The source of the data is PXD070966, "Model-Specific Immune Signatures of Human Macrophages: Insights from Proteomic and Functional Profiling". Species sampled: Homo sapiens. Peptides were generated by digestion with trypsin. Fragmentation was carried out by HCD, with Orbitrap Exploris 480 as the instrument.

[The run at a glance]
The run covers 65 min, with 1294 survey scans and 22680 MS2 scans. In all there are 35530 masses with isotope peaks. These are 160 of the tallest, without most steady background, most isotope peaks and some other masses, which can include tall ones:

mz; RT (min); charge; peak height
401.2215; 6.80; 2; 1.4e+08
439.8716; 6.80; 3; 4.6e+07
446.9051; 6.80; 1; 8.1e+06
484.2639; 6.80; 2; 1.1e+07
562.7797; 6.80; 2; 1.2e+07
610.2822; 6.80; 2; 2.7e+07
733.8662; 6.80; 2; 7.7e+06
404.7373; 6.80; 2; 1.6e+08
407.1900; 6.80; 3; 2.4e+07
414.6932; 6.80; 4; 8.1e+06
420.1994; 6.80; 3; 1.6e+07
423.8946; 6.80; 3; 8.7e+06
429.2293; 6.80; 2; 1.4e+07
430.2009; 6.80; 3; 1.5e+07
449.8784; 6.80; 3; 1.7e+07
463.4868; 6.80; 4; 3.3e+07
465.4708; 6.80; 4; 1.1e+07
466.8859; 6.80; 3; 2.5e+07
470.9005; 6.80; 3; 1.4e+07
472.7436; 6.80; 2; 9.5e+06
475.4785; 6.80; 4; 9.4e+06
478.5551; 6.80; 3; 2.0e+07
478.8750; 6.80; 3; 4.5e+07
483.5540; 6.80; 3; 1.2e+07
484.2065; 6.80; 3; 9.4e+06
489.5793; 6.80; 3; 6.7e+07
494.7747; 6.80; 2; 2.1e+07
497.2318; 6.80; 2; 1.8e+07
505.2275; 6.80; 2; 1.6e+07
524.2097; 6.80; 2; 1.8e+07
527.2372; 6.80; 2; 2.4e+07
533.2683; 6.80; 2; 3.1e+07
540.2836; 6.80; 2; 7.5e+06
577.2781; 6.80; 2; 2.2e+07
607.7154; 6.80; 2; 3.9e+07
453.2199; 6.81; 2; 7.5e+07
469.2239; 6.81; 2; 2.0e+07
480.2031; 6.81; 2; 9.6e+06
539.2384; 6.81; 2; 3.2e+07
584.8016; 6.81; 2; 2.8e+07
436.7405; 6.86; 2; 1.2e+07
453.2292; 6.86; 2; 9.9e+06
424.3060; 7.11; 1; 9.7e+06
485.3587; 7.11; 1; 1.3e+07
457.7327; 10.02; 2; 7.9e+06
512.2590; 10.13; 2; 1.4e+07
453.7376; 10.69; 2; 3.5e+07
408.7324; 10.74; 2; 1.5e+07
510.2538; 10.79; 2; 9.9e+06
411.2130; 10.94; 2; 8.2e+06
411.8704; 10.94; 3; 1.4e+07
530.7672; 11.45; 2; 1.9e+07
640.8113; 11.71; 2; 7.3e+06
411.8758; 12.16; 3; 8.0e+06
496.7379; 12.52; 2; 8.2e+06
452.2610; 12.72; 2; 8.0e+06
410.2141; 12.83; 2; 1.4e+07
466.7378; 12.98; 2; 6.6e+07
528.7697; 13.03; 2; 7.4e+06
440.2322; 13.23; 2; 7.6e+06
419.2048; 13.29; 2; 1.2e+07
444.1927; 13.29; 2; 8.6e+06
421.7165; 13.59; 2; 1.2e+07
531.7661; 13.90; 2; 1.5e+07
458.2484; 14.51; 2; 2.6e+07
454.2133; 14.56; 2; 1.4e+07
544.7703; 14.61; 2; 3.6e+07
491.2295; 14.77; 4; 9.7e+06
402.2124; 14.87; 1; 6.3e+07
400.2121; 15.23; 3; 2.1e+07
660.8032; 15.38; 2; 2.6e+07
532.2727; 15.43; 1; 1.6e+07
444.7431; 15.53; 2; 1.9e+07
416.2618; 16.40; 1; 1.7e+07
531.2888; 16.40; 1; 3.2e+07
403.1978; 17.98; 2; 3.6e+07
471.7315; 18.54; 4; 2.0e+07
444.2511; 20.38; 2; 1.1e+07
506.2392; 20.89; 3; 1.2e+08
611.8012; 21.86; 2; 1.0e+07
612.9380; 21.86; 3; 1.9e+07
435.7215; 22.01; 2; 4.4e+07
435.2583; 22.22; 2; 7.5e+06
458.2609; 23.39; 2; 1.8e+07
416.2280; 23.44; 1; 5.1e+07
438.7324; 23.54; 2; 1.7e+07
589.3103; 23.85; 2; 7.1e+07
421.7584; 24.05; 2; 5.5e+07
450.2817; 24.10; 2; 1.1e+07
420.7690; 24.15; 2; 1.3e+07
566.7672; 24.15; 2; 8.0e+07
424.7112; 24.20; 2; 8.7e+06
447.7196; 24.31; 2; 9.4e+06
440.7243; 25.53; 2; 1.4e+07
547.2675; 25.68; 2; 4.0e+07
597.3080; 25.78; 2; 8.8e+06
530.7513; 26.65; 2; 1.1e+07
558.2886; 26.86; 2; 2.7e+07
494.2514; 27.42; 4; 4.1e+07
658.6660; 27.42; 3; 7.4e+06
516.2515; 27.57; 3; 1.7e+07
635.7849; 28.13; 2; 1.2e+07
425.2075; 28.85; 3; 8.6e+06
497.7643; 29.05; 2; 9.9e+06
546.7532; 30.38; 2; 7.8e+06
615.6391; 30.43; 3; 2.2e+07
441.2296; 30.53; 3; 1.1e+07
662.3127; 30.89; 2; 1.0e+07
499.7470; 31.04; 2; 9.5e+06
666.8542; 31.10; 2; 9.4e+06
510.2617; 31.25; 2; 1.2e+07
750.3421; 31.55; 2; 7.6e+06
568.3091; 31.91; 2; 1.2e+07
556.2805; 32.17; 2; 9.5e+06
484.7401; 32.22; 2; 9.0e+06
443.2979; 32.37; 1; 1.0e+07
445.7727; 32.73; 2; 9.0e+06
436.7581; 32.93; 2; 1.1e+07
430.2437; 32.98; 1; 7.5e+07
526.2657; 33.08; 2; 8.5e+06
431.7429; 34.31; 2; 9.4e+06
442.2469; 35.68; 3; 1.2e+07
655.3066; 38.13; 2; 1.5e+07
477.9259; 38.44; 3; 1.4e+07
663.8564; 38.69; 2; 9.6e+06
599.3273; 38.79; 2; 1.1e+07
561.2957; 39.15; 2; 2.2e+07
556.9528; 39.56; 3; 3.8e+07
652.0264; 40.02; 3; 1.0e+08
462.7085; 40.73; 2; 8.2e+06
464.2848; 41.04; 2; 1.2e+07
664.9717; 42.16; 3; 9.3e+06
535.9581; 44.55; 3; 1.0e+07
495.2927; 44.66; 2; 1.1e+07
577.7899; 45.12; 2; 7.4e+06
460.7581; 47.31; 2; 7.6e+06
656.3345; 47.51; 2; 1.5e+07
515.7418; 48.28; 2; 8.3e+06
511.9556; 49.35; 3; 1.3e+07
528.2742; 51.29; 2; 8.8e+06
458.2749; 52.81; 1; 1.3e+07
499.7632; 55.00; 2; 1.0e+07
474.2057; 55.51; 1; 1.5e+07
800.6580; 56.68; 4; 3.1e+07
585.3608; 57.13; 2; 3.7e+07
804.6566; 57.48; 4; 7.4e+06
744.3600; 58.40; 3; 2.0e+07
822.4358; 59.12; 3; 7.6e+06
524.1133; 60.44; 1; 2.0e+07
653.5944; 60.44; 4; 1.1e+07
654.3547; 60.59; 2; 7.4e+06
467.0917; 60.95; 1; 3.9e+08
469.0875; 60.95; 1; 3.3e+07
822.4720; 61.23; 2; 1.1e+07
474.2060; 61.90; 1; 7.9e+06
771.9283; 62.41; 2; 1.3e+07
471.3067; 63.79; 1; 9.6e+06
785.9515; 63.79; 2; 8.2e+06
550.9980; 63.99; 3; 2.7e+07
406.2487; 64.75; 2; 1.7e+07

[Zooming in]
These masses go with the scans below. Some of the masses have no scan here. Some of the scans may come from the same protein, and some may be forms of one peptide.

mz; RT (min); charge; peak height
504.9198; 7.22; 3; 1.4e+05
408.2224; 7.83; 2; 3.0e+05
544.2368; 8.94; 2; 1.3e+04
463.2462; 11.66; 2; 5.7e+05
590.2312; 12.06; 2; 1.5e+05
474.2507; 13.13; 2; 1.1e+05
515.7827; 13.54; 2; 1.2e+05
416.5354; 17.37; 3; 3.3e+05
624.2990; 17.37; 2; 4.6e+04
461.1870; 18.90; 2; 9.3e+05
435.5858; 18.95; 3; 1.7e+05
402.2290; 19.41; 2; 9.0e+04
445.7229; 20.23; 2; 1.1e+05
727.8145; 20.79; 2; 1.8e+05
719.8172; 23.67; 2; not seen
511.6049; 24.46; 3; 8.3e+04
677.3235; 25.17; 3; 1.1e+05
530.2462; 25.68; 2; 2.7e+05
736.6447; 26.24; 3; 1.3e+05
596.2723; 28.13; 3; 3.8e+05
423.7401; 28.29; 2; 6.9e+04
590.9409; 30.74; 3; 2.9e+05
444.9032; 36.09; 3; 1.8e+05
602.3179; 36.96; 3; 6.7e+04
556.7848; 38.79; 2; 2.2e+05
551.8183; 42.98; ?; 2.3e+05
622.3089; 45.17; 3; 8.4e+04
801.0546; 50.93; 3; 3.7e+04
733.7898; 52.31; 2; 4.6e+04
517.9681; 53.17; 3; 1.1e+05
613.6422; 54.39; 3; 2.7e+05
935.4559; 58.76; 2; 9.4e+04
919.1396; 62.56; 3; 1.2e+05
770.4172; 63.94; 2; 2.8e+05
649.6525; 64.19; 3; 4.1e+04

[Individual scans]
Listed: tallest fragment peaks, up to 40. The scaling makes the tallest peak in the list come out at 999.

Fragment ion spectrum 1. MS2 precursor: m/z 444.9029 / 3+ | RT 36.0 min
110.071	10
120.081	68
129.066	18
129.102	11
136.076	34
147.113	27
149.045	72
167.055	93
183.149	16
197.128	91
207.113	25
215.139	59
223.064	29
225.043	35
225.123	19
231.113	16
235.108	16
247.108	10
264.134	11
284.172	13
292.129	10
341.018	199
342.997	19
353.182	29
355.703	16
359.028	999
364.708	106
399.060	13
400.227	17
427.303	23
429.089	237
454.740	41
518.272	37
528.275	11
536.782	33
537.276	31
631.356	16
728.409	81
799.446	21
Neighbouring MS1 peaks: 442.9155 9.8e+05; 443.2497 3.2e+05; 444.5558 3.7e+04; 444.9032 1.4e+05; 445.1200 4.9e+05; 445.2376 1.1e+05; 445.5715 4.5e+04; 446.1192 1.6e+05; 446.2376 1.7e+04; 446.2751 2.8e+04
Marked peaks: y(1) +K at 147.113, y(2) +H at 284.172, y(4) +SF at 518.272, y(5) +L at 631.356, y(6) +P at 728.409, y(6)++ at 364.708, y(7) +A at 799.446, y(7)++ at 400.227, y(1)-H2O at 129.102, y(6)-H2O++ at 355.703, y(9)-H2O++ at 536.782, y(9)-NH3++ at 537.276, b(2)-H2O at 225.123, b(3)-H2O at 353.182, a(2) at 215.139, Imm-H at 110.071, Imm-F at 120.081, Imm-Y at 136.076
First choice: EIQYAPLSFHK
Estimated confidence: 0.99
Source protein: Sialic acid-binding Ig-like lectin 7 (SIGLEC7, Q9Y286)

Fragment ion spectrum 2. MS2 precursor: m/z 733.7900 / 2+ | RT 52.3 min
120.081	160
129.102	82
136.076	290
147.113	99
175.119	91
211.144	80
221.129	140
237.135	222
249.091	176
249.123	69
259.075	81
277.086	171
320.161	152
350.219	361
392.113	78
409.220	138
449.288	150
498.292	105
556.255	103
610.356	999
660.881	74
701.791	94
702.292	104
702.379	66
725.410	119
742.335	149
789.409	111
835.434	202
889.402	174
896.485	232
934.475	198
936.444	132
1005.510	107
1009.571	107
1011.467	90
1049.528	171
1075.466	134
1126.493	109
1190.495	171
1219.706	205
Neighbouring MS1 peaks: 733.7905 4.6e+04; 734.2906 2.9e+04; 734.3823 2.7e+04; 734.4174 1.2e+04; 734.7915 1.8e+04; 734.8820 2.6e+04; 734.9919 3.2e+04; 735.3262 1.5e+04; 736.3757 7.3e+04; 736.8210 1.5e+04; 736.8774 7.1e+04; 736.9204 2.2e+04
Marked peaks: y(1) +R at 175.119, y(3) +SF at 409.220, y(4) +M[Oxidation] at 556.255, y(5) +W at 742.335, y(6) +F at 889.402, y(8) +GE at 1075.466, y(9) +D at 1190.495, b(2) +M[Oxidation]E at 277.086, b(3) +D at 392.113, y(8)-CH4SO at 1011.467, y(9)-CH4SO at 1126.493, b(2)-H2O at 259.075, a(2) at 249.091, parent-CH4SO++ at 701.791, Imm-F at 120.081, parent-CH4SO++ 13C at 702.292
First choice: M[Oxidation]EDGEFWM[Oxidation]SFR
Estimated confidence: 0.99
Source protein: Calpain-1 catalytic subunit (CAPN1, P07384)

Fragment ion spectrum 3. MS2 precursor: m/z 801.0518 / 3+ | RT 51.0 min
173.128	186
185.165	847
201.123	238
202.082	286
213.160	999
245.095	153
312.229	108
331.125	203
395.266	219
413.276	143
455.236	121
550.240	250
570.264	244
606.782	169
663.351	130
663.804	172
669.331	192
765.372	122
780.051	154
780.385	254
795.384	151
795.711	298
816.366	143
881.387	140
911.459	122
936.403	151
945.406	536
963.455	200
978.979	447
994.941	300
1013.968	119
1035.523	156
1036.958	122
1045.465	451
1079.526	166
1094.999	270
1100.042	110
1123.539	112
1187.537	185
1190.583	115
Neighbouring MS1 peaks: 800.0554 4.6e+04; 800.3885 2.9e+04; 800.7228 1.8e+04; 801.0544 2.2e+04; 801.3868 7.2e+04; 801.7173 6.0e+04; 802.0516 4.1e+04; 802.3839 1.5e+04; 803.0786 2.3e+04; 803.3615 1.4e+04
Marked peaks: y(4) at 455.236, y(5) +D at 570.264, y(6) +V at 669.331, y(8) +EL at 911.459, y(10) +M[Oxidation]E at 1187.537, y(14)++ at 816.366, y(16)++ +EE at 945.406, y(17)++ +V at 994.941, y(18)++ +T at 1045.465, y(19)++ +V at 1094.999, b(2) +VL at 213.160, b(3) +V at 312.229, b(4) +T at 413.276, y(10)-CH4SO at 1123.539, y(16)-H2O++ at 936.403, y(18)-NH3++ at 1036.958, b(4)-H2O at 395.266, a(2) at 185.165, parent-NH3+++ at 795.384, int VT-CO at 173.128, int VT at 201.123
First choice: VLVTVEEDDTIM[Oxidation]EELVDNHGK
Estimated confidence: 0.99
Source protein: N-acetylneuraminate-9-phosphate synthase (NANS, Q9NR45)

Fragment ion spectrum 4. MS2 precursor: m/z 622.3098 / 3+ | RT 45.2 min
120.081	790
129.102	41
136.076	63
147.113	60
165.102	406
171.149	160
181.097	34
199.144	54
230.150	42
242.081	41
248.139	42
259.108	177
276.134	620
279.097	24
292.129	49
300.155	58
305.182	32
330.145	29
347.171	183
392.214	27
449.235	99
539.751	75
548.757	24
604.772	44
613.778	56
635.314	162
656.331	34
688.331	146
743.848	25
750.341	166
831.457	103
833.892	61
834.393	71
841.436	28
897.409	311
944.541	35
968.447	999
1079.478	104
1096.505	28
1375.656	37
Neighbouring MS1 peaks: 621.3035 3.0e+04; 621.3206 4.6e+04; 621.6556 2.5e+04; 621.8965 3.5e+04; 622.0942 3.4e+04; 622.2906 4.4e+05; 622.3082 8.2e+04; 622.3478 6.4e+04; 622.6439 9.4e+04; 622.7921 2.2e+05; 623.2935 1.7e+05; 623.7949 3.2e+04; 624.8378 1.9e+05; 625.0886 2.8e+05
Marked peaks: y(1) +K at 147.113, y(11) at 1375.656, y(11)++ at 688.331, y(13)++ +YQ at 833.892, b(2) +VV at 199.144, y(1)-H2O at 129.102, y(11)-CH4SO++ at 656.331, y(12)-NH3++ at 743.848, a(2) at 171.149, Imm-F at 120.081, Imm-Y at 136.076, y(13)++ 13C at 834.393
First choice: VVYQPEHM[Oxidation]SFEELLK
Estimated confidence: 0.60
Source protein: Mitochondrial peptide methionine sulfoxide reductase (MSRA, Q9UJ68), if the peptide is right
Probable second peptide in the scan: FQAFDWGSSAK, 2+, precursor 622.29. Ions: b(2) at 276.134, y(3) at 305.182, b(3) at 347.171, y(4) at 392.214, y(5) at 449.235, y(6) at 635.314, y(7) at 750.341, y(8) at 897.409, y(9) at 968.447, y(10) at 1096.505

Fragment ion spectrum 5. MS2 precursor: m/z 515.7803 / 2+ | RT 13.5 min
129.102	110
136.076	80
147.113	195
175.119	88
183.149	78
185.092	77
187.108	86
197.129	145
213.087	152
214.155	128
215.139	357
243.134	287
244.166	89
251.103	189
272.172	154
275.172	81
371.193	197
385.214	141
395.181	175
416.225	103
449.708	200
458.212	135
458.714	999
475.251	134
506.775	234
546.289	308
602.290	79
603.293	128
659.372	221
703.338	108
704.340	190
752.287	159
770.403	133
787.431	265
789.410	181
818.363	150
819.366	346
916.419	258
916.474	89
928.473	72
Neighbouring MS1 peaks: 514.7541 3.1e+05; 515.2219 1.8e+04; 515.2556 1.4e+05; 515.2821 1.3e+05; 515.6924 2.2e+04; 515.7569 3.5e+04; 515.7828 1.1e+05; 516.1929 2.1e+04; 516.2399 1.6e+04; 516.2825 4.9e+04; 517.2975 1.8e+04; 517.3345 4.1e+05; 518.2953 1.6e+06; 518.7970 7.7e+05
Marked peaks: y(1) +K at 147.113, y(2) +Q at 275.172, y(4) +AE at 475.251, y(5) +A at 546.289, y(6) +I at 659.372, y(7) +Q at 787.431, y(8) +E at 916.474, b(2) +LE at 243.134, b(3) +Q at 371.193, y(1)-H2O at 129.102, y(7)-NH3 at 770.403, y(7)-H2O++ at 385.214, a(2) at 215.139
First choice: LEQIAAEQK at M+1
Estimated confidence: 0.90
Source protein: RNA-binding protein Raly (RALY, Q9UKM9)
Probable second peptide in the scan: LPDTGEGPSR, 2+, precursor 514.75. Ions: y(1) at 175.119, y(4) at 416.225, y(6) at 602.290, y(7) at 703.338, y(8) at 818.363

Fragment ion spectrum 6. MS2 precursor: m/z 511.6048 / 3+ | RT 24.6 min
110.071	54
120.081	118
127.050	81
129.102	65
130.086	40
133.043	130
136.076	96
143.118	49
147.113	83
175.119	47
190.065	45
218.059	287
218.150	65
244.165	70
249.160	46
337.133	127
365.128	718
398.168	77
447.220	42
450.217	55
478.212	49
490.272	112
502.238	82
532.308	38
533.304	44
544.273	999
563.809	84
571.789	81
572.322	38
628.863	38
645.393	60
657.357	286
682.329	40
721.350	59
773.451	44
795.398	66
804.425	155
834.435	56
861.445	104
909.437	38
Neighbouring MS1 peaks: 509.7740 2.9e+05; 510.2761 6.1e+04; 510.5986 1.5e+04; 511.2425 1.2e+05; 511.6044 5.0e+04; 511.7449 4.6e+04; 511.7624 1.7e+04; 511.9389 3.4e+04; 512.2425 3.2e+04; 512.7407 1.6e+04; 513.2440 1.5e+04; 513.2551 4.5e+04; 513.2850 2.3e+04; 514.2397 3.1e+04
Marked peaks: y(1) +K at 147.113, y(2) +A at 218.150, y(4) +K[Carbamidomethyl]E at 532.308, y(5) +L at 645.393, y(6) +Q at 773.451, y(9)++ +QEI at 572.322, y(10)++ +L at 628.863, y(1)-H2O at 129.102, y(1)-NH3 at 130.086, y(9)-NH3++ at 563.809, parent-CH4SO+++ at 490.272
First choice: M[Oxidation]ELQEIQLK[Carbamidomethyl]EAK
Estimated confidence: 0.25
Lower-ranked matches: M[Oxidation]EIQEIQLK[Carbamidomethyl]EAK (0.10)
The sequence fits with Ile and with Leu.
Source protein: Isoform 2 of Tropomyosin alpha-3 chain (TPM3, P06753-2) (or a close relative), if the peptide is right

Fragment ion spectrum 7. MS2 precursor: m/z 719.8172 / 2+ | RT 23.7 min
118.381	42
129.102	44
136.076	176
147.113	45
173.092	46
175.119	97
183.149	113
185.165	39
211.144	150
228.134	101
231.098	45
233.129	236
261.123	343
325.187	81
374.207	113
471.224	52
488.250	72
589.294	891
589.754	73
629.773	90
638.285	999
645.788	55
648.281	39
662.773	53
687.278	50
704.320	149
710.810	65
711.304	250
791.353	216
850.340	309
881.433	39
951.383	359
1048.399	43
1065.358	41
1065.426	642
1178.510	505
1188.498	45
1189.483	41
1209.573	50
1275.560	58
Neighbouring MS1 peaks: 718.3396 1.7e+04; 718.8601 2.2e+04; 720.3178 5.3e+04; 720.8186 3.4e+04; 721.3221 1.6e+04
Marked peaks: y(1) +R at 175.119, y(5) at 589.294, y(6) +D at 704.320, y(7) +S at 791.353, y(8) +C[Carbamidomethyl] at 951.383, y(9) +N at 1065.426, y(10) +L at 1178.510, y(10)++ at 589.754, y(11) +P at 1275.560, y(11)++ at 638.285, b(2) +YP at 261.123, b(3) +L at 374.207, b(4) +N at 488.250, b(5) +C[Carbamidomethyl] at 648.281, b(7) +SD at 850.340, y(9)-NH3 at 1048.399, y(11)-NH3++ at 629.773, b(4)-NH3 at 471.224, a(2) at 233.129, parent-H2O++ at 710.810, parent-NH3++ at 711.304, int PL-CO at 183.149, int PL at 211.144, int LN at 228.134, int PLN at 325.187, int PLNC[Carbamidomethyl]SD at 687.278, Imm-Y at 136.076
First choice: YPLNC[Carbamidomethyl]SDPTSER
Estimated confidence: 0.99
Source protein: Tyrosine-protein phosphatase non-receptor type 6 (PTPN6, P29350)

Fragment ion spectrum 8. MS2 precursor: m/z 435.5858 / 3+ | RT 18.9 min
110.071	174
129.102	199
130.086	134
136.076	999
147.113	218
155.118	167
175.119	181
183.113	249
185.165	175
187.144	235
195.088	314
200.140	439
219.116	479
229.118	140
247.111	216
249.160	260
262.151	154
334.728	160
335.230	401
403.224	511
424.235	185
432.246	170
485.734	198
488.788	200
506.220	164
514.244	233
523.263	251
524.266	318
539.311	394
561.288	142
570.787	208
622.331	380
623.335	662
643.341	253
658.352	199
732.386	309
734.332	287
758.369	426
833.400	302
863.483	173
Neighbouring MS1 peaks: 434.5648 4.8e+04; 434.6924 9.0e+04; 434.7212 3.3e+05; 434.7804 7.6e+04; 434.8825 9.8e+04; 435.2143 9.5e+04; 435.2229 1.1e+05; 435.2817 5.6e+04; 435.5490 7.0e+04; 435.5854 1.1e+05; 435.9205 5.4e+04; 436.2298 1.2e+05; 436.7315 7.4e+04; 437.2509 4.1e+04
Marked peaks: y(1) +K at 147.113, y(7) at 863.483, y(7)++ at 432.246, y(8)++ +I at 488.788, y(9)++ +T at 539.311, y(1)-H2O at 129.102, y(1)-NH3 at 130.086, a(2) at 200.140
First choice: NLTIK[Carbamidomethyl]TESTLK
Estimated confidence: 0.35
Source protein: Fatty acid-binding protein 5 (FABP5, Q01469) (or a close relative), if the peptide is right

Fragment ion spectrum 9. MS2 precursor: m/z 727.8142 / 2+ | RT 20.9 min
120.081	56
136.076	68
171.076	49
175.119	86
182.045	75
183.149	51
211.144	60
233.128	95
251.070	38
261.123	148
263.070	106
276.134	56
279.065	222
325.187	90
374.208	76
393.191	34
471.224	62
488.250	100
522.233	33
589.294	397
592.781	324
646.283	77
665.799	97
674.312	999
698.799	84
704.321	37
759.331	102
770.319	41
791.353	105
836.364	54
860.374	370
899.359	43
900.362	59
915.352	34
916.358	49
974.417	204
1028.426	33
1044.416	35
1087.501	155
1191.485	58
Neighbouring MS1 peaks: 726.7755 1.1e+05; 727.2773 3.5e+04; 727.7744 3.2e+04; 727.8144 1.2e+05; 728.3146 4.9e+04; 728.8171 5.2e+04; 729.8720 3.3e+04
Marked peaks: no ion series assigned
First choice: no reliable match

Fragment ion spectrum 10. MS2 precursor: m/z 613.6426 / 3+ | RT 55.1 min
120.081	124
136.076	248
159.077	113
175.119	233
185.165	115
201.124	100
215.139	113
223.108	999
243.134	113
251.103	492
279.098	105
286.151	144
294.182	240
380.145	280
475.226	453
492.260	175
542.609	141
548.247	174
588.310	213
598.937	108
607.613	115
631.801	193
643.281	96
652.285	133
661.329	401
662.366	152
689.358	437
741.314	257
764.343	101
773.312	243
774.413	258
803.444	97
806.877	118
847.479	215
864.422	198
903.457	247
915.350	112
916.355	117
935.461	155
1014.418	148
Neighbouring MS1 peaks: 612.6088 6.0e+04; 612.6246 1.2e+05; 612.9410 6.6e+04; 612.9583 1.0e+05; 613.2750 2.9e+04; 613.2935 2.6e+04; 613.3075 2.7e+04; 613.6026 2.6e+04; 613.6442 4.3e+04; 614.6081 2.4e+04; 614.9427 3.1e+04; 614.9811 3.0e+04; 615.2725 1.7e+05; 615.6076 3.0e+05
Marked peaks: no ion series assigned
First choice: unassigned

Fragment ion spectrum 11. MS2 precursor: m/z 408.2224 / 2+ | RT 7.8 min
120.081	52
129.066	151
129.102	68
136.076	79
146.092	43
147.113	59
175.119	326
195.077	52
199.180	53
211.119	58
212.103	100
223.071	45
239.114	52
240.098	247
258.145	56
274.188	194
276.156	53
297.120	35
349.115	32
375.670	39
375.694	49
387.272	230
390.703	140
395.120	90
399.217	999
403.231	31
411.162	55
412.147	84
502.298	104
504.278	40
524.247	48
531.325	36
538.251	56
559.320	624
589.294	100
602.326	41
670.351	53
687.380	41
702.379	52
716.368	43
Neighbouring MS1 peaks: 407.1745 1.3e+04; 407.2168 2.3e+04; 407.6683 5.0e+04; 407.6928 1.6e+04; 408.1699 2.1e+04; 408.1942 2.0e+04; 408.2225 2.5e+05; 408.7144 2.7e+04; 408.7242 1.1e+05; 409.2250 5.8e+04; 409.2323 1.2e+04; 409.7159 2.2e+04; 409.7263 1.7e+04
Marked peaks: y(1) +R at 175.119, y(2) +V at 274.188, y(3) +L at 387.272, y(4) +D at 502.298, y(5) +G at 559.320, y(6) +Q at 687.380, y(6)-NH3 at 670.351, b(2)-H2O at 239.114, b(2)-NH3 at 240.098, b(3)-NH3 at 297.120, b(4)-H2O at 411.162, b(4)-NH3 at 412.147, b(5)-H2O at 524.247, parent-H2O++ at 399.217
First choice: QQGDLVR
Estimated confidence: 0.99
Source protein: Glycine--tRNA ligase (GARS1, P41250)

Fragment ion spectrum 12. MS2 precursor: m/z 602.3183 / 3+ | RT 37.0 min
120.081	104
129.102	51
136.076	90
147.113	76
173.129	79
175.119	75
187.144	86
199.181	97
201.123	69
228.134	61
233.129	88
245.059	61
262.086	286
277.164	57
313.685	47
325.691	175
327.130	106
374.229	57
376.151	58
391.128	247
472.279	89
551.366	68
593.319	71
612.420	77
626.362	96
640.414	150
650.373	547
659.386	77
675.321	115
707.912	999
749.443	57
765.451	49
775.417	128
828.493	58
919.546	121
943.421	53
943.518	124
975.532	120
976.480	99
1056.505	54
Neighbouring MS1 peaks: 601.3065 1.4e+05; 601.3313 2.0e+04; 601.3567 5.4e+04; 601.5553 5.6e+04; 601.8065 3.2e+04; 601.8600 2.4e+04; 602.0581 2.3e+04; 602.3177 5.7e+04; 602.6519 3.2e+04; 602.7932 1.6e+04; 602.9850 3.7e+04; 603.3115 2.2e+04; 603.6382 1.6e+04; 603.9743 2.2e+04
Marked peaks: y(1) +R at 175.119, y(4)++ +HQI at 277.164, y(5) +P at 650.373, y(5)++ at 325.691, y(6) +V at 749.443, y(8) +GL at 919.546, y(12)++ at 659.386, y(13)++ +P at 707.912, y(13)+++ at 472.279, b(2) +M[Oxidation]N at 262.086, b(3) +E at 391.128, b(9) at 943.421, b(10) +L at 1056.505, b(2)-NH3 at 245.059, b(3)-CH4SO at 327.130, int SL-CO at 173.129, int SL at 201.123
First choice: M[Oxidation]NEPPTSLGLVPHQIR
Estimated confidence: 0.99
Source protein: Ubiquitin-like modifier-activating enzyme ATG7 (ATG7, O95352)

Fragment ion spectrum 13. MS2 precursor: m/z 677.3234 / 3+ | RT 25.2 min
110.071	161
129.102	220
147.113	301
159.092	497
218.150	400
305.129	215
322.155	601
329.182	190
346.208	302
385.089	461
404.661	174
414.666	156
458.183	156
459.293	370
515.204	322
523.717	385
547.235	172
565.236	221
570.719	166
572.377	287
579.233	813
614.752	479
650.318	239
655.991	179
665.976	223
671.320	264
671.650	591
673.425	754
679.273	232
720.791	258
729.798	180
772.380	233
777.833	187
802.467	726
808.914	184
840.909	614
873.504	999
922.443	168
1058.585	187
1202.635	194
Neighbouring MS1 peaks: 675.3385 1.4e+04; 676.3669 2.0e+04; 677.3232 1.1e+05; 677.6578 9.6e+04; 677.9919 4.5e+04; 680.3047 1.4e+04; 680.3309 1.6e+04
Marked peaks: y(1) +K at 147.113, y(2) +A at 218.150, y(3) +Q at 346.208, y(4) +L at 459.293, y(5) +L at 572.377, y(6) +T at 673.425, y(7) +E at 802.467, y(8) +A at 873.504, y(10) +GQ at 1058.585, y(12) +SG at 1202.635, y(15)++ +GHM[Oxidation] at 772.380, y(16)++ +H at 840.909, y(17)++ +Y at 922.443, b(6)++ at 414.666, b(7)++ +S at 458.183, b(9)++ +GG at 515.204, b(10)++ +Q at 579.233, b(11)++ +A at 614.752, b(12)++ +E at 679.273, b(13)++ +T at 729.798, y(1)-H2O at 129.102, y(3)-NH3 at 329.182, y(16)-CH4SO++ at 808.914, b(10)-NH3++ at 570.719, b(13)-H2O++ at 720.791, b(14)-NH3++ at 777.833, a(2) at 322.155, parent-CH4SO+++ at 655.991, parent-H2O+++ at 671.320, parent-NH3+++ at 671.650, Imm-H at 110.071, Imm-W at 159.092
First choice: WYHGHM[Oxidation]SGGQAETLLQAK
Estimated confidence: 0.99
Source protein: Tyrosine-protein phosphatase non-receptor type 6 (PTPN6, P29350)

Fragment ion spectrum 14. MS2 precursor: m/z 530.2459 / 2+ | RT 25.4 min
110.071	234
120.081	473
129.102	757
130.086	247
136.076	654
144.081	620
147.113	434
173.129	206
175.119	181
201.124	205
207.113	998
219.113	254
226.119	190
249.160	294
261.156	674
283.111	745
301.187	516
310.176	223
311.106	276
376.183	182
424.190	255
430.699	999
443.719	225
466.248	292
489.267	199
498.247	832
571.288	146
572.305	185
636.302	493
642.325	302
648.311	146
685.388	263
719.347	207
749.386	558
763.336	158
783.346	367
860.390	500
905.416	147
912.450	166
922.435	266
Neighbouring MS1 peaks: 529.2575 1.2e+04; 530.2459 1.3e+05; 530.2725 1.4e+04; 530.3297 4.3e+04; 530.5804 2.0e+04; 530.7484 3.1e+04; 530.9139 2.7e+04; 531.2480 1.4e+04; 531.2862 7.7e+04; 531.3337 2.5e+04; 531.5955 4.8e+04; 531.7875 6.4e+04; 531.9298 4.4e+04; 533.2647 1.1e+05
Marked peaks: y(1) +K at 147.113, y(2) +N at 261.156, y(3) +D at 376.183, y(4) +L at 489.267, y(5) +M[Oxidation] at 636.302, y(6) +L at 749.386, y(7) +Y at 912.450, b(2) +M[Oxidation]Y at 311.106, b(3) +L at 424.190, y(1)-H2O at 129.102, y(1)-NH3 at 130.086, y(5)-CH4SO at 572.305, y(6)-CH4SO at 685.388, a(2) at 283.111, parent-CH4SO++ at 498.247, Imm-Y at 136.076
First choice: M[Oxidation]YLM[Oxidation]LDNK
Estimated confidence: 0.99
Source protein: Signal transducer and activator of transcription 1-alpha/beta (STAT1, P42224)

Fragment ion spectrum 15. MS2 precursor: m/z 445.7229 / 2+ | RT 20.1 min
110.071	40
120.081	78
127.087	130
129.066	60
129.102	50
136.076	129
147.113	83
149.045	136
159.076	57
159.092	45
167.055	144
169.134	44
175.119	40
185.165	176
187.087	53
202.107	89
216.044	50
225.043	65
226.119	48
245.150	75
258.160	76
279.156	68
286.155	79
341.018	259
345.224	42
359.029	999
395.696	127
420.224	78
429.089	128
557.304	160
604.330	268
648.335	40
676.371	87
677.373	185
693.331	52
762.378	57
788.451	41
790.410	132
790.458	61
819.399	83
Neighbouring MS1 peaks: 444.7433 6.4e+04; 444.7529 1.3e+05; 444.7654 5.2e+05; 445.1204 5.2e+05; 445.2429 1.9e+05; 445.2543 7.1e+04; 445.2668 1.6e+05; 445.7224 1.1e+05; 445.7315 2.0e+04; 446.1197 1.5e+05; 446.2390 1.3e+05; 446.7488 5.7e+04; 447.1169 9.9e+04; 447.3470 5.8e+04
Marked peaks: y(1) +K at 147.113, y(3) +SW at 420.224, y(5) +DI at 648.335, y(6) +N at 762.378, y(7) +G at 819.399, b(2) +AG at 129.066, y(1)-H2O at 129.102, Imm-W at 159.092
First choice: AGNDISWK
Estimated confidence: 0.90
Source protein: Sialic acid-binding Ig-like lectin 7 (SIGLEC7, Q9Y286)

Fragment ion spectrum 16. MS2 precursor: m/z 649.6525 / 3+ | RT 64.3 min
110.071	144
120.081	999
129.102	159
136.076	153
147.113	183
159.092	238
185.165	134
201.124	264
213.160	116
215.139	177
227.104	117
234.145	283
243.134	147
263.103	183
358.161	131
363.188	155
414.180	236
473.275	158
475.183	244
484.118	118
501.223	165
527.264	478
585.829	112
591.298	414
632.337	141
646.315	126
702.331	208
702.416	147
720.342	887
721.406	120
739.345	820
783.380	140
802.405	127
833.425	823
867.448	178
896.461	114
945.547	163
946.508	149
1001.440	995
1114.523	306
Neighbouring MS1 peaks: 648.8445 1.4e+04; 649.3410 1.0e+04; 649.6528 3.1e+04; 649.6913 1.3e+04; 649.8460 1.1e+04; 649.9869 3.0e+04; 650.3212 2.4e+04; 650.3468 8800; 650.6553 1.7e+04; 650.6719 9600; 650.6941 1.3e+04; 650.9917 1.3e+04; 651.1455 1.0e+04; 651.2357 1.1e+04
Marked peaks: y(1) +K at 147.113, y(2) +S at 234.145, y(3) +E at 363.188, y(5) +DI at 591.298, y(6) +E at 720.342, y(7) +L at 833.425, y(8) +L at 946.508, b(3) +HLM[Dioxidation] at 414.180, b(4) +L at 527.264, b(6) +PD at 739.345, b(8) +FD at 1001.440, b(8)++ at 501.223, b(9) +L at 1114.523, y(1)-H2O at 129.102, y(6)-H2O at 702.331, int LE-CO at 215.139, int LE at 243.134, int DF at 263.103, int LED at 358.161, int PDFD at 475.183, Imm-H at 110.071, Imm-F at 120.081
First choice: HLM[Dioxidation]LPDFDLLEDIESK
Estimated confidence: 0.85
Source protein: X-ray repair cross-complementing protein 5 (XRCC5, P13010)

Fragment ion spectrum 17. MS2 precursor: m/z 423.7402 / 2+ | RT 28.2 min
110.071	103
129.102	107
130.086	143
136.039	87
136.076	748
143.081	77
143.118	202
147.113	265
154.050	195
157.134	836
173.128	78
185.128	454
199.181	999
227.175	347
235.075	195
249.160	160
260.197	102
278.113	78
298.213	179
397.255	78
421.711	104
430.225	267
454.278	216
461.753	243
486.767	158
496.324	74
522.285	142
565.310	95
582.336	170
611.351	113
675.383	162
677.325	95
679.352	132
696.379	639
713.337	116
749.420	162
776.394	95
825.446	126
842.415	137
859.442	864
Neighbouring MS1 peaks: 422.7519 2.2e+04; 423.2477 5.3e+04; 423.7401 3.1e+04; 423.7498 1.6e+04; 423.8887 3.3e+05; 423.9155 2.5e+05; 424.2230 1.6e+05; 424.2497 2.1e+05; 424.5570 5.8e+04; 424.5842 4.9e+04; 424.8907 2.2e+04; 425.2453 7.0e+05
Marked peaks: y(1) +K at 147.113, y(7) at 749.420, y(1)-H2O at 129.102, y(1)-NH3 at 130.086, y(6)-NH3 at 675.383
First choice: PGDLVFAK
Estimated confidence: 0.55
Source protein: Hepatoma-derived growth factor-related protein 2 (HDGFL2, Q7Z4V5), if the peptide is right

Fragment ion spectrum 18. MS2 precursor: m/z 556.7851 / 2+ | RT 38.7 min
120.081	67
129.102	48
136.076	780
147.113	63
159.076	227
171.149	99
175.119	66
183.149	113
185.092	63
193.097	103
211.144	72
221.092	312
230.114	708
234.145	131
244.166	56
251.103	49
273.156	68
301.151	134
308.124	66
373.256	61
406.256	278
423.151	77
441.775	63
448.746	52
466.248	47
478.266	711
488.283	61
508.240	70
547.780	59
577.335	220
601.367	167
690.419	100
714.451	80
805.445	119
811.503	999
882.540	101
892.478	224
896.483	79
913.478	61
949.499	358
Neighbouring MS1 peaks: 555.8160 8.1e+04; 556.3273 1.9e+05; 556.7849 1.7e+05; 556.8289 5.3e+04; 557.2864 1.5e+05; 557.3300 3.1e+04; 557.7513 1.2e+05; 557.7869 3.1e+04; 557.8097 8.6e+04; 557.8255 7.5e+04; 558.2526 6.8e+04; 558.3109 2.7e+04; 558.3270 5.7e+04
Marked peaks: y(1) +K at 147.113, y(2) +S at 234.145, y(4) +PF at 478.266, y(5) +V at 577.335, y(6) +I at 690.419, y(7) +D at 805.445, y(8) +S at 892.478, y(9) +G at 949.499, b(2) +YG at 221.092, b(3) +S at 308.124, b(4) +D at 423.151, y(1)-H2O at 129.102, y(9)-H2O++ at 466.248, a(2) at 193.097, parent-H2O++ at 547.780, Imm-F at 120.081, Imm-Y at 136.076
First choice: YGSDIVPFSK
Estimated confidence: 0.99
Source protein: X-ray repair cross-complementing protein 5 (XRCC5, P13010)
Probable second peptide in the scan: TGAAPIIDVVR, 2+, precursor 556.33. Ions: b(2) at 159.076, y(1) at 175.119, b(3) at 230.114, b(4) at 301.151, y(3) at 373.256, y(4) at 488.283, y(5) at 601.367, y(6) at 714.451, y(7) at 811.503, y(8) at 882.540

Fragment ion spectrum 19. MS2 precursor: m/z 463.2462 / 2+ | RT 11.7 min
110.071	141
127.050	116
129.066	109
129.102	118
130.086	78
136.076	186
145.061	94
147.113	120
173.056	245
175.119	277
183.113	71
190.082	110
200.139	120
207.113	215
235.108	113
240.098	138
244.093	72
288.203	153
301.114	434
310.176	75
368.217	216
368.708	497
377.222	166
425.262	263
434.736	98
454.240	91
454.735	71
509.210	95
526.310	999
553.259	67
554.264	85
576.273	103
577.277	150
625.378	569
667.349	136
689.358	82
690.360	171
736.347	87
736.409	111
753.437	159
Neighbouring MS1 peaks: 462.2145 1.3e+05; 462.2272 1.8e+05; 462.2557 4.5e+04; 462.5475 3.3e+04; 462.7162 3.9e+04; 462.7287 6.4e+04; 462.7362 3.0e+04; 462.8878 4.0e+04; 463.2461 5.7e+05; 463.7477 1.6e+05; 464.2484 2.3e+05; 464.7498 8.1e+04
Marked peaks: y(1) +R at 175.119, y(2) +I at 288.203, y(3) +H at 425.262, y(4) +T at 526.310, y(5) +V at 625.378, y(6) +Q at 753.437, y(6)++ at 377.222, y(7)++ +D at 434.736, b(2) +GD at 173.056, b(3) +Q at 301.114, y(6)-NH3 at 736.409, y(6)-H2O++ at 368.217, y(6)-NH3++ at 368.708, a(2) at 145.061, parent-H2O++ at 454.240, parent-NH3++ at 454.735, int DQ at 244.093, Imm-H at 110.071
First choice: GDQVTHIR
Estimated confidence: 0.99
Source protein: Tyrosine-protein phosphatase non-receptor type 6 (PTPN6, P29350)

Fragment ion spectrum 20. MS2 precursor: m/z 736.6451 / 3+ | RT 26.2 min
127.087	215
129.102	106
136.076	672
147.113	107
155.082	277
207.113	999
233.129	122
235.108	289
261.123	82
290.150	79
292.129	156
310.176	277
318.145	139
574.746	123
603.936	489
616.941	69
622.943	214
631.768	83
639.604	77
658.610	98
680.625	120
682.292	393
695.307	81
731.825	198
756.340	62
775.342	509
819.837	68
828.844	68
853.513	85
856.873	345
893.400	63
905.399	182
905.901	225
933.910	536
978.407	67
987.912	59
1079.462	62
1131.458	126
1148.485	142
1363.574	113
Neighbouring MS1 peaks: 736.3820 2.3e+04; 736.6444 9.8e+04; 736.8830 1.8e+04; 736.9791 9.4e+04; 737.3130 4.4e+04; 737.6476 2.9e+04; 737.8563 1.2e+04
Marked peaks: no ion series assigned
First choice: no reliable match

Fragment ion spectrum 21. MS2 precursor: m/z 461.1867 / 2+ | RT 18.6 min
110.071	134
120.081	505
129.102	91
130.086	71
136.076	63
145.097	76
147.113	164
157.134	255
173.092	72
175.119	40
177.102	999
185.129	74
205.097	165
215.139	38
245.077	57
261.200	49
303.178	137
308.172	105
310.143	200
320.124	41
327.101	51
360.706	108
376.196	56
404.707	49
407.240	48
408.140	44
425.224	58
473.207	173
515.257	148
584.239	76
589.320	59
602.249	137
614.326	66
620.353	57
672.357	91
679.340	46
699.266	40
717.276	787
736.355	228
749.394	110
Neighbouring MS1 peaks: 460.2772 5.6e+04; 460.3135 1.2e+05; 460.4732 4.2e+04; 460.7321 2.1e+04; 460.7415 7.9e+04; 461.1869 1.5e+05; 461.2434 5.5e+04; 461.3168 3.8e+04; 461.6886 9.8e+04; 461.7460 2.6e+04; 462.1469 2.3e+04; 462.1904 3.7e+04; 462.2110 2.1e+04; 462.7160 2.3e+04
Marked peaks: y(1) +K at 147.113, y(2) +M[Dioxidation] at 310.143, y(3) +Y at 473.207, y(4) +E at 602.249, y(5) +D at 717.276, b(2) +GF at 205.097, b(3) +D at 320.124, y(1)-H2O at 129.102, y(1)-NH3 at 130.086, y(4)-H2O at 584.239, y(5)-H2O at 699.266, a(2) at 177.102, int DE at 245.077, int YM[Dioxidation] at 327.101, int DEY at 408.140, Imm-F at 120.081, Imm-Y at 136.076
First choice: GFDEYM[Dioxidation]K
Estimated confidence: 0.90
Source protein: Fatty acid-binding protein 5 (FABP5, Q01469)

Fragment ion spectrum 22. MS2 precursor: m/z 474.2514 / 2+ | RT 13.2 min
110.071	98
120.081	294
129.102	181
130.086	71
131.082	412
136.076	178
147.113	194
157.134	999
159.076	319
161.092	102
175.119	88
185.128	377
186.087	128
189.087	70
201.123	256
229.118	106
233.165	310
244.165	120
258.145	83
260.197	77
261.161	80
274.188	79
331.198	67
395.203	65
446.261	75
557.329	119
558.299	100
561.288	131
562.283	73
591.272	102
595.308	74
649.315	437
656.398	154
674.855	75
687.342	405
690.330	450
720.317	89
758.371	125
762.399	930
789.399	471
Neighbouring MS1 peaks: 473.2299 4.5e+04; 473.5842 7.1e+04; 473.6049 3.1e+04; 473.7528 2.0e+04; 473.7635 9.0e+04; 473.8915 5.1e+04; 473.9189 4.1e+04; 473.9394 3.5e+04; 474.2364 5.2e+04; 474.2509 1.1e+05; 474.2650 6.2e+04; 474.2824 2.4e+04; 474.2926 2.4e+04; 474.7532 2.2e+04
Marked peaks: y(1) +R at 175.119, y(7) at 687.342, b(2) +FL at 261.161, b(5) +APE at 558.299, a(2) at 233.165, Imm-F at 120.081
First choice: FLAPEASGR
Estimated confidence: 0.90
Source protein: Centrosomal protein of 85 kDa-like (CEP85L, Q5SZL2)

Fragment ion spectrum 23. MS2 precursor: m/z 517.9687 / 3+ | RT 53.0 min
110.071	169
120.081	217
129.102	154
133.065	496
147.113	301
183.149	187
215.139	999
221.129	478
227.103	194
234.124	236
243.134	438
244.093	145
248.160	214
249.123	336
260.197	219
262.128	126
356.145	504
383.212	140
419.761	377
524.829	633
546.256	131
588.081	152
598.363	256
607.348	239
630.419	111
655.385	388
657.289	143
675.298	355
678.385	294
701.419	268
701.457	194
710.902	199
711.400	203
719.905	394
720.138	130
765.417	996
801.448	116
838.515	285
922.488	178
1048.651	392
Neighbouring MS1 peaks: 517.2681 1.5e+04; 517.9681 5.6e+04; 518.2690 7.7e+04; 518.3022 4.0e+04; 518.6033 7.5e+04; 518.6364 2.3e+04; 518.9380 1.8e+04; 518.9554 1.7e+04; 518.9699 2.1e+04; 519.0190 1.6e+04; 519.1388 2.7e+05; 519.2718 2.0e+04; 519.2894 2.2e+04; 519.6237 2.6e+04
Marked peaks: y(1) +K at 147.113, y(2) +L at 260.197, y(6) at 630.419, y(7) +A at 701.457, y(8) +H at 838.515, y(8)++ at 419.761, y(10) +PI at 1048.651, y(10)++ at 524.829, y(11)++ +F at 598.363, y(12)++ +N at 655.385, y(13)++ +E at 719.905, b(2) +LE at 243.134, y(1)-H2O at 129.102, y(13)-H2O++ at 710.902, y(13)-NH3++ at 711.400, a(2) at 215.139, int EN at 244.093, Imm-H at 110.071, Imm-F at 120.081
First choice: LENFPIHAITGVLK
Estimated confidence: 0.99
Source protein: Unconventional myosin-IXb (MYO9B, Q13459)
Probable second peptide in the scan: TFAPEEISAM[Oxidation]VLTK, 3+, precursor 518.27. Ions: y(2) at 248.160, b(2) at 249.123, b(5) at 546.256, y(5) at 607.348, b(6) at 675.298, y(6) at 678.385, y(7) at 765.417

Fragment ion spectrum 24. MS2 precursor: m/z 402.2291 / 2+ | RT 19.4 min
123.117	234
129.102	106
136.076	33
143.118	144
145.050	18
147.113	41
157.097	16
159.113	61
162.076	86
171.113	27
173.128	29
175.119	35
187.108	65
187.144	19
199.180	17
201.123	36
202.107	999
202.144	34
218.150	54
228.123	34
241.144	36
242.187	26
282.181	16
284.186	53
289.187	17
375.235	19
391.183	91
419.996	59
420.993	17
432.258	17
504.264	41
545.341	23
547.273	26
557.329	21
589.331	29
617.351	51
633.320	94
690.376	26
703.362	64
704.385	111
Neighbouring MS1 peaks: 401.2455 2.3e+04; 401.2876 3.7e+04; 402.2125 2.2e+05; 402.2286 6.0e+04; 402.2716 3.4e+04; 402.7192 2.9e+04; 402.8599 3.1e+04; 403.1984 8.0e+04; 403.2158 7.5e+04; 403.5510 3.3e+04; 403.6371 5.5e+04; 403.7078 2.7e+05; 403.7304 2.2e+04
Marked peaks: y(1) +K at 147.113, y(3) +ED at 391.183, y(4) +L at 504.264, y(5) +L at 617.351, y(6) +S at 704.385, b(2) +VS at 187.108, y(1)-H2O at 129.102, b(3)-H2O at 282.181, a(2) at 159.113
First choice: VSLLEDK
Estimated confidence: 0.98
Source protein: Unconventional myosin-IXb (MYO9B, Q13459)

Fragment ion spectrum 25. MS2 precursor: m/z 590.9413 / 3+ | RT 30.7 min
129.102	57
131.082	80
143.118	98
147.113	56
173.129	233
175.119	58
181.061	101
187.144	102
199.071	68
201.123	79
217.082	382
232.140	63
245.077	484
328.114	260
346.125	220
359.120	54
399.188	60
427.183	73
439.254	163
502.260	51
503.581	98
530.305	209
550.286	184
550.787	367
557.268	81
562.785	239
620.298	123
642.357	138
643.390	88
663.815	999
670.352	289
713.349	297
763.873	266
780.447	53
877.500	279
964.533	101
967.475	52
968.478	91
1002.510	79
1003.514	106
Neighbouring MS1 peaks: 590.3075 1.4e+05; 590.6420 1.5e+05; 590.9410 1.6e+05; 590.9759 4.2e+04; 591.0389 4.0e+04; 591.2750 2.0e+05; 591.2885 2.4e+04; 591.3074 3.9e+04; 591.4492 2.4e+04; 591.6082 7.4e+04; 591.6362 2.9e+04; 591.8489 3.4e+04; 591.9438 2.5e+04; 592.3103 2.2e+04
Marked peaks: y(1) +R at 175.119, y(2) +G at 232.140, y(5) +ANI at 530.305, y(6) +I at 643.390, y(7) +H at 780.447, y(8) +P at 877.500, y(8)++ at 439.254, y(9) +S at 964.533, y(10)++ +C[Carbamidomethyl] at 562.785, y(11)++ +D at 620.298, y(12)++ +S at 663.815, y(13)++ +V at 713.349, y(14)++ +T at 763.873, b(2) +DE at 245.077, b(3) +T at 346.125, b(3)-H2O at 328.114, b(4)-H2O at 427.183, a(2) at 217.082, int TV-CO at 173.129, int TV at 201.123
First choice: DETVSDC[Carbamidomethyl]SPHIANIGR
Estimated confidence: 0.99
Source protein: F-actin-capping protein subunit beta (CAPZB, P47756)

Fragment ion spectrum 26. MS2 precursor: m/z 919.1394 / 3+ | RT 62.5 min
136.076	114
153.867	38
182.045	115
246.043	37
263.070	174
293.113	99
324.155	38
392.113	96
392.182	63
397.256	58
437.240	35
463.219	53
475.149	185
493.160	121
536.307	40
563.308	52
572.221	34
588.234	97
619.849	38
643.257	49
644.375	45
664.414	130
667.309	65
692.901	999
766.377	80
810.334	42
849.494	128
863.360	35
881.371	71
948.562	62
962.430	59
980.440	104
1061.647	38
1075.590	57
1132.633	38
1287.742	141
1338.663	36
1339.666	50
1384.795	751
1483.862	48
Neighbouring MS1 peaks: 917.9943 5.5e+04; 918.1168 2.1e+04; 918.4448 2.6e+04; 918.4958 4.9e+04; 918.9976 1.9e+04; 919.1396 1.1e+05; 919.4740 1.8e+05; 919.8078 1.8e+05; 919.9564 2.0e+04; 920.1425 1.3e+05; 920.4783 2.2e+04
Marked peaks: y(3) +HLK at 397.256, y(6) +PAV at 664.414, y(8) +GQ at 849.494, y(9) +V at 948.562, y(10) +L at 1061.647, y(12) +PE at 1287.742, y(12)++ at 644.375, y(13) +P at 1384.795, y(13)++ at 692.901, y(14) +V at 1483.862, y(20)++ at 1075.590, b(2) +DM[Oxidation] at 263.070, b(3) +E at 392.113, b(4) +T at 493.160, b(7) +IGF at 810.334, b(8) +A at 881.371, b(9) +V at 980.440, b(4)-H2O at 475.149, b(5)-H2O at 588.234, b(8)-H2O at 863.360, b(9)-H2O at 962.430, int YE at 293.113, int PPE at 324.155, int VYE at 392.182, int PPEL at 437.240, int AVYE at 463.219, int PPELV at 536.307, Imm-Y at 136.076
First choice: DM[Oxidation]ETIGFAVYEVPPELVGQPAVHLK
Estimated confidence: 0.99
Source protein: Calpain-1 catalytic subunit (CAPN1, P07384)

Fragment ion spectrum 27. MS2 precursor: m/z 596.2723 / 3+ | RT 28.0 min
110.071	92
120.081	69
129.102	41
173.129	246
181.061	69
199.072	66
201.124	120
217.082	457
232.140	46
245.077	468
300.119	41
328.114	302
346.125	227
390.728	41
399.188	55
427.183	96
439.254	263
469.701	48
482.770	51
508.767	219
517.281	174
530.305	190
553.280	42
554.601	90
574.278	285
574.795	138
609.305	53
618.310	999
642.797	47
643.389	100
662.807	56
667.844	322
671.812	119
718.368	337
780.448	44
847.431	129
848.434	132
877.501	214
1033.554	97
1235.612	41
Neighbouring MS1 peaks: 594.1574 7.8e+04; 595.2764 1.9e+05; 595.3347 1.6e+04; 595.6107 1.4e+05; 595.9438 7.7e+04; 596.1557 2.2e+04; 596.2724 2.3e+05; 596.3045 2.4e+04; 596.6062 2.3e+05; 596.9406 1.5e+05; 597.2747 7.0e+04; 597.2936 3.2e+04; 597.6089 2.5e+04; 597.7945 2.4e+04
Marked peaks: no ion series assigned
First choice: no confident match

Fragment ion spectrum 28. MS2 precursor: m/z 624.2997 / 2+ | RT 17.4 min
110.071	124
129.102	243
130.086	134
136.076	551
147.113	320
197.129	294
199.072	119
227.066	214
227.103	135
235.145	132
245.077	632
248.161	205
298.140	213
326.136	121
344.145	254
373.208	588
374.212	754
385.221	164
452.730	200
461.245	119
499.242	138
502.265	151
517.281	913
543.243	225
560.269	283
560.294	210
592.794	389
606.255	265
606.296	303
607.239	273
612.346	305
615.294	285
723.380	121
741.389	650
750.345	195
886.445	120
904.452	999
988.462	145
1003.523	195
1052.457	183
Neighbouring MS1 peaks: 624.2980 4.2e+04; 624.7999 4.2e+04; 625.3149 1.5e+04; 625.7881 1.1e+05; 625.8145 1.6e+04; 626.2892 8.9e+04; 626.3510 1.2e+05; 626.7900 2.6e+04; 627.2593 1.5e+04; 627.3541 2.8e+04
Marked peaks: y(1) +K at 147.113, y(2) +T at 248.161, y(3) +H at 385.221, y(5) +NL at 612.346, y(6) +E at 741.389, y(7) +Y at 904.452, y(7)++ at 452.730, y(8) +V at 1003.523, y(8)++ at 502.265, b(2) +ED at 245.077, b(3) +V at 344.145, y(1)-H2O at 129.102, y(1)-NH3 at 130.086, y(6)-H2O at 723.380, y(7)-H2O at 886.445, b(2)-H2O at 227.066, b(3)-H2O at 326.136, parent-H2O++ at 615.294, Imm-H at 110.071, Imm-Y at 136.076
First choice: EDVYENLHTK
Estimated confidence: 0.99
Source protein: Tyrosine-protein phosphatase non-receptor type 6 (PTPN6, P29350)

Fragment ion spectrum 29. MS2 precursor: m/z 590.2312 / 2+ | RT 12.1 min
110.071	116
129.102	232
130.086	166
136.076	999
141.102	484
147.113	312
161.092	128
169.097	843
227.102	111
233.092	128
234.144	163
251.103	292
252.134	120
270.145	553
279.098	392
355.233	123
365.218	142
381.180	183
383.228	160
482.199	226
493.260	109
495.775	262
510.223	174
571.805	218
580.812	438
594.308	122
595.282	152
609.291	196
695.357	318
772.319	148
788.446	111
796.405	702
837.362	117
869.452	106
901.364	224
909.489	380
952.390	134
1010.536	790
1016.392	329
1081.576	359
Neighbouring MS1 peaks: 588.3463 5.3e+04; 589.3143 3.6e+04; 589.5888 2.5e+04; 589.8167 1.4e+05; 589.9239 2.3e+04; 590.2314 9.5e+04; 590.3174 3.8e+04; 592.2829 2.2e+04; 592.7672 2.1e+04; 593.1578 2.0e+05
Marked peaks: y(1) +K at 147.113, y(3) +SM[Oxidation] at 381.180, y(4) +E at 510.223, y(5) +V at 609.291, y(6) +M[Dioxidation] at 772.319, y(7) +E at 901.364, y(8) +D at 1016.392, b(2) +YD at 279.098, y(1)-H2O at 129.102, y(1)-NH3 at 130.086, y(7)-CH4SO at 837.362, y(8)-CH4SO at 952.390, a(2) at 251.103, Imm-Y at 136.076
First choice: YDEM[Dioxidation]VESM[Oxidation]K
Estimated confidence: 0.90
Source protein: 14-3-3 protein epsilon (YWHAE, P62258)

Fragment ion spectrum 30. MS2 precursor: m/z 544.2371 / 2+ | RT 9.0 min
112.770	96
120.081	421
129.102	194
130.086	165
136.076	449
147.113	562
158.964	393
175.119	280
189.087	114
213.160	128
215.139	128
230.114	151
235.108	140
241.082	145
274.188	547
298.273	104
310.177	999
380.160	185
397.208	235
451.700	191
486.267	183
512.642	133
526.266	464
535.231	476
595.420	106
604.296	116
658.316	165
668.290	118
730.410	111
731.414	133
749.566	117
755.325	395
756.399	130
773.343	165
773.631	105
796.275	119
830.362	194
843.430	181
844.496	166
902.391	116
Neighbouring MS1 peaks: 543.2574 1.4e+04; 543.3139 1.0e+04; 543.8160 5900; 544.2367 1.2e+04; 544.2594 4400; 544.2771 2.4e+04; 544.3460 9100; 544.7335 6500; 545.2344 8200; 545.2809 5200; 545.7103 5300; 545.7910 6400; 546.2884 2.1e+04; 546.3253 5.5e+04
Marked peaks: y(1) +R at 175.119, y(2) +V at 274.188, y(4) +PD at 486.267, y(6) +DG at 658.316, y(7) +D at 773.343, y(8) +G at 830.362, y(5)-NH3 at 526.266, y(7)-H2O at 755.325, b(2)-NH3 at 241.082, b(8)-H2O at 796.275, a(2) at 230.114, parent-H2O++ at 535.231
First choice: QEGDDGPDVR
Estimated confidence: 0.99
Source protein: Rap guanine nucleotide exchange factor 1 (RAPGEF1, Q13905)

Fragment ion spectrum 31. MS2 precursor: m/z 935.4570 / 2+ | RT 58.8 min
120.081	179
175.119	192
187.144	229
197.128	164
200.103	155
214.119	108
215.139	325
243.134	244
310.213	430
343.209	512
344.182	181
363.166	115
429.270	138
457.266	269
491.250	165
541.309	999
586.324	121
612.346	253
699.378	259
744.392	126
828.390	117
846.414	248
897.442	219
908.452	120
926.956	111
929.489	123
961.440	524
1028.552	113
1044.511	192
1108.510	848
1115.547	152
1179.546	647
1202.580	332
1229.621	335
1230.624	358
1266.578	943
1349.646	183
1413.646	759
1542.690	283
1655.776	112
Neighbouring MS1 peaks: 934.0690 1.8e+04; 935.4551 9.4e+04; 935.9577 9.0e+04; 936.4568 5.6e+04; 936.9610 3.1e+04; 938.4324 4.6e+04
Marked peaks: y(1) +R at 175.119, y(3) +PA at 343.209, y(5) +PT at 541.309, y(6) +A at 612.346, y(7) +S at 699.378, y(8) +M[Oxidation] at 846.414, y(9) +D at 961.440, y(10) +F at 1108.510, y(11) +A at 1179.546, y(12) +S at 1266.578, y(13) +F at 1413.646, y(14) +E at 1542.690, y(15) +L at 1655.776, y(15)++ at 828.390, b(2) +LT at 215.139, b(4) +LE at 457.266, y(9)-CH4SO at 897.442, y(10)-CH4SO at 1044.511, y(11)-CH4SO at 1115.547, y(12)-CH4SO at 1202.580, y(13)-CH4SO at 1349.646, b(2)-H2O at 197.128, b(3)-H2O at 310.213, b(5)-H2O at 586.324, b(7)-H2O at 744.392, a(2) at 187.144, a(4) at 429.270, int LE at 243.134, int TLE at 344.182, int TLEF at 491.250, Imm-F at 120.081
First choice: LTLEFSAFDM[Oxidation]SAPTPAR
Estimated confidence: 0.99
Source protein: Ubiquitin-like modifier-activating enzyme ATG7 (ATG7, O95352)

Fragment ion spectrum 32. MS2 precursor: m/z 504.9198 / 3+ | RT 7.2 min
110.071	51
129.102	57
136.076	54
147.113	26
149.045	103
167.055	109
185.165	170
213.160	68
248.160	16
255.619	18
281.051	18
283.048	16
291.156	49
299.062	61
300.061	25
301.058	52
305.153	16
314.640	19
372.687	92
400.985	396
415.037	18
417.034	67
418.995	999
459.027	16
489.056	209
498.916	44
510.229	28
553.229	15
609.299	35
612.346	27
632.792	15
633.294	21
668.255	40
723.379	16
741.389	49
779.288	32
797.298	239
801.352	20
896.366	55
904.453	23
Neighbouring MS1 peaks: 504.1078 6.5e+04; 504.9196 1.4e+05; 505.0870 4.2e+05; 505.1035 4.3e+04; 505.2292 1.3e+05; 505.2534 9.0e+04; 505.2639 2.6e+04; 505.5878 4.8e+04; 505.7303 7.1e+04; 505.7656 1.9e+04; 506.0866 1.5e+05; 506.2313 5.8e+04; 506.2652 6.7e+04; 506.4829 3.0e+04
Against scan 28, the neutral mass is about 265.15 Da heavier. Shared peaks include that scan's y(1), y(2), y(5), y(6) and y(7). Shifted by that mass: that scan's b(2) to 510.229 (b(4) here), b(3) to 609.299 (b(5) here).
Marked peaks: y(1) +K at 147.113, y(2) +T at 248.160, y(5) +NLH at 612.346, y(6) +E at 741.389, y(7) +Y at 904.453, b(4) at 510.229, b(4)++ at 255.619, b(5) +V at 609.299, b(5)++ at 305.153, b(10)++ at 633.294, y(1)-H2O at 129.102, y(6)-H2O at 723.379, parent-H2O+++ at 498.916, Imm-H at 110.071, Imm-Y at 136.076
First choice: HKEDVYENLHTK
Estimated confidence: 0.90
Source protein: Tyrosine-protein phosphatase non-receptor type 6 (PTPN6, P29350)

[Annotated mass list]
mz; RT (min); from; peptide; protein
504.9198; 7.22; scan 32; HKEDVYENLHTK; PTPN6
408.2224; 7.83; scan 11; QQGDLVR; GARS1
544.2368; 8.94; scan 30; QEGDDGPDVR; RAPGEF1
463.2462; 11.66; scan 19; GDQVTHIR; PTPN6
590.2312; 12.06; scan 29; YDEM[Dioxidation]VESM[Oxidation]K; YWHAE
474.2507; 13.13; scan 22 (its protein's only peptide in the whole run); FLAPEASGR; CEP85L (rests on one peptide)
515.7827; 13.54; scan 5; LEQIAAEQK at M+1; RALY
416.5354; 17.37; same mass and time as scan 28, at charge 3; EDVYENLHTK; PTPN6
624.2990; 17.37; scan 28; EDVYENLHTK; PTPN6
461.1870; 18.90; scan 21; GFDEYM[Dioxidation]K; FABP5
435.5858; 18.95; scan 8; NLTIK[Carbamidomethyl]TESTLK (only a guess); FABP5 (or a close relative), if the peptide is right
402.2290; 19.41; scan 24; VSLLEDK; MYO9B
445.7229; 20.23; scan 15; AGNDISWK; SIGLEC7
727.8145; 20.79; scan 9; no label; -
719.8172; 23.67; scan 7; YPLNC[Carbamidomethyl]SDPTSER; PTPN6
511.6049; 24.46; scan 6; M[Oxidation]ELQEIQLK[Carbamidomethyl]EAK (only a guess); TPM3 (or a close relative), if the peptide is right
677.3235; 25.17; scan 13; WYHGHM[Oxidation]SGGQAETLLQAK; PTPN6
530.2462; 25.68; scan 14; M[Oxidation]YLM[Oxidation]LDNK; STAT1
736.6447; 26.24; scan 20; no label; -
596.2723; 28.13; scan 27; no label; -
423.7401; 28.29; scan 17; PGDLVFAK (uncertain); HDGFL2, if the peptide is right
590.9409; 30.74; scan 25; DETVSDC[Carbamidomethyl]SPHIANIGR; CAPZB
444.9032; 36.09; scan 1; EIQYAPLSFHK; SIGLEC7
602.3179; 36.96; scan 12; M[Oxidation]NEPPTSLGLVPHQIR; ATG7
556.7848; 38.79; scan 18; YGSDIVPFSK; XRCC5
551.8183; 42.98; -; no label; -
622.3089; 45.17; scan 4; VVYQPEHM[Oxidation]SFEELLK (uncertain); MSRA, if the peptide is right
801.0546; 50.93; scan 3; VLVTVEEDDTIM[Oxidation]EELVDNHGK; NANS
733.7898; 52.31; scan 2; M[Oxidation]EDGEFWM[Oxidation]SFR; CAPN1
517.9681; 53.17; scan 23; LENFPIHAITGVLK; MYO9B
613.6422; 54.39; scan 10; no label; -
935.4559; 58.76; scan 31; LTLEFSAFDM[Oxidation]SAPTPAR; ATG7
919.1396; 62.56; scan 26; DM[Oxidation]ETIGFAVYEVPPELVGQPAVHLK; CAPN1
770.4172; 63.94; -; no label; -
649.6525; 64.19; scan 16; HLM[Dioxidation]LPDFDLLEDIESK; XRCC5

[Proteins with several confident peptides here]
- Scans 1 and 15: 2 peptides of Sialic acid-binding Ig-like lectin 7 (SIGLEC7, Q9Y286). These scans cover residues 68-75 and 434-444 of its 467 residues.
- Scans 2 and 26: 2 peptides of Calpain-1 catalytic subunit (CAPN1, P07384). These scans cover residues 329-339 and 437-461 of its 714 residues.
- Scans 7, 13, 19, 28 and 32: 5 peptides of Tyrosine-protein phosphatase non-receptor type 6 (PTPN6, P29350). These scans cover residues 46-53, 98-127 and 559-570 of its 595 residues.
- Scans 12 and 31: 2 peptides of Ubiquitin-like modifier-activating enzyme ATG7 (ATG7, O95352). These scans cover residues 63-79 and 612-627 of its 703 residues.
- Scans 16 and 18: 2 peptides of X-ray repair cross-complementing protein 5 (XRCC5, P13010). These scans cover residues 82-97 and 316-325 of its 732 residues.
- Scans 23 and 24: 2 peptides of Unconventional myosin-IXb (MYO9B, Q13459). These scans cover residues 1188-1194 and 1759-1772 of its 2157 residues.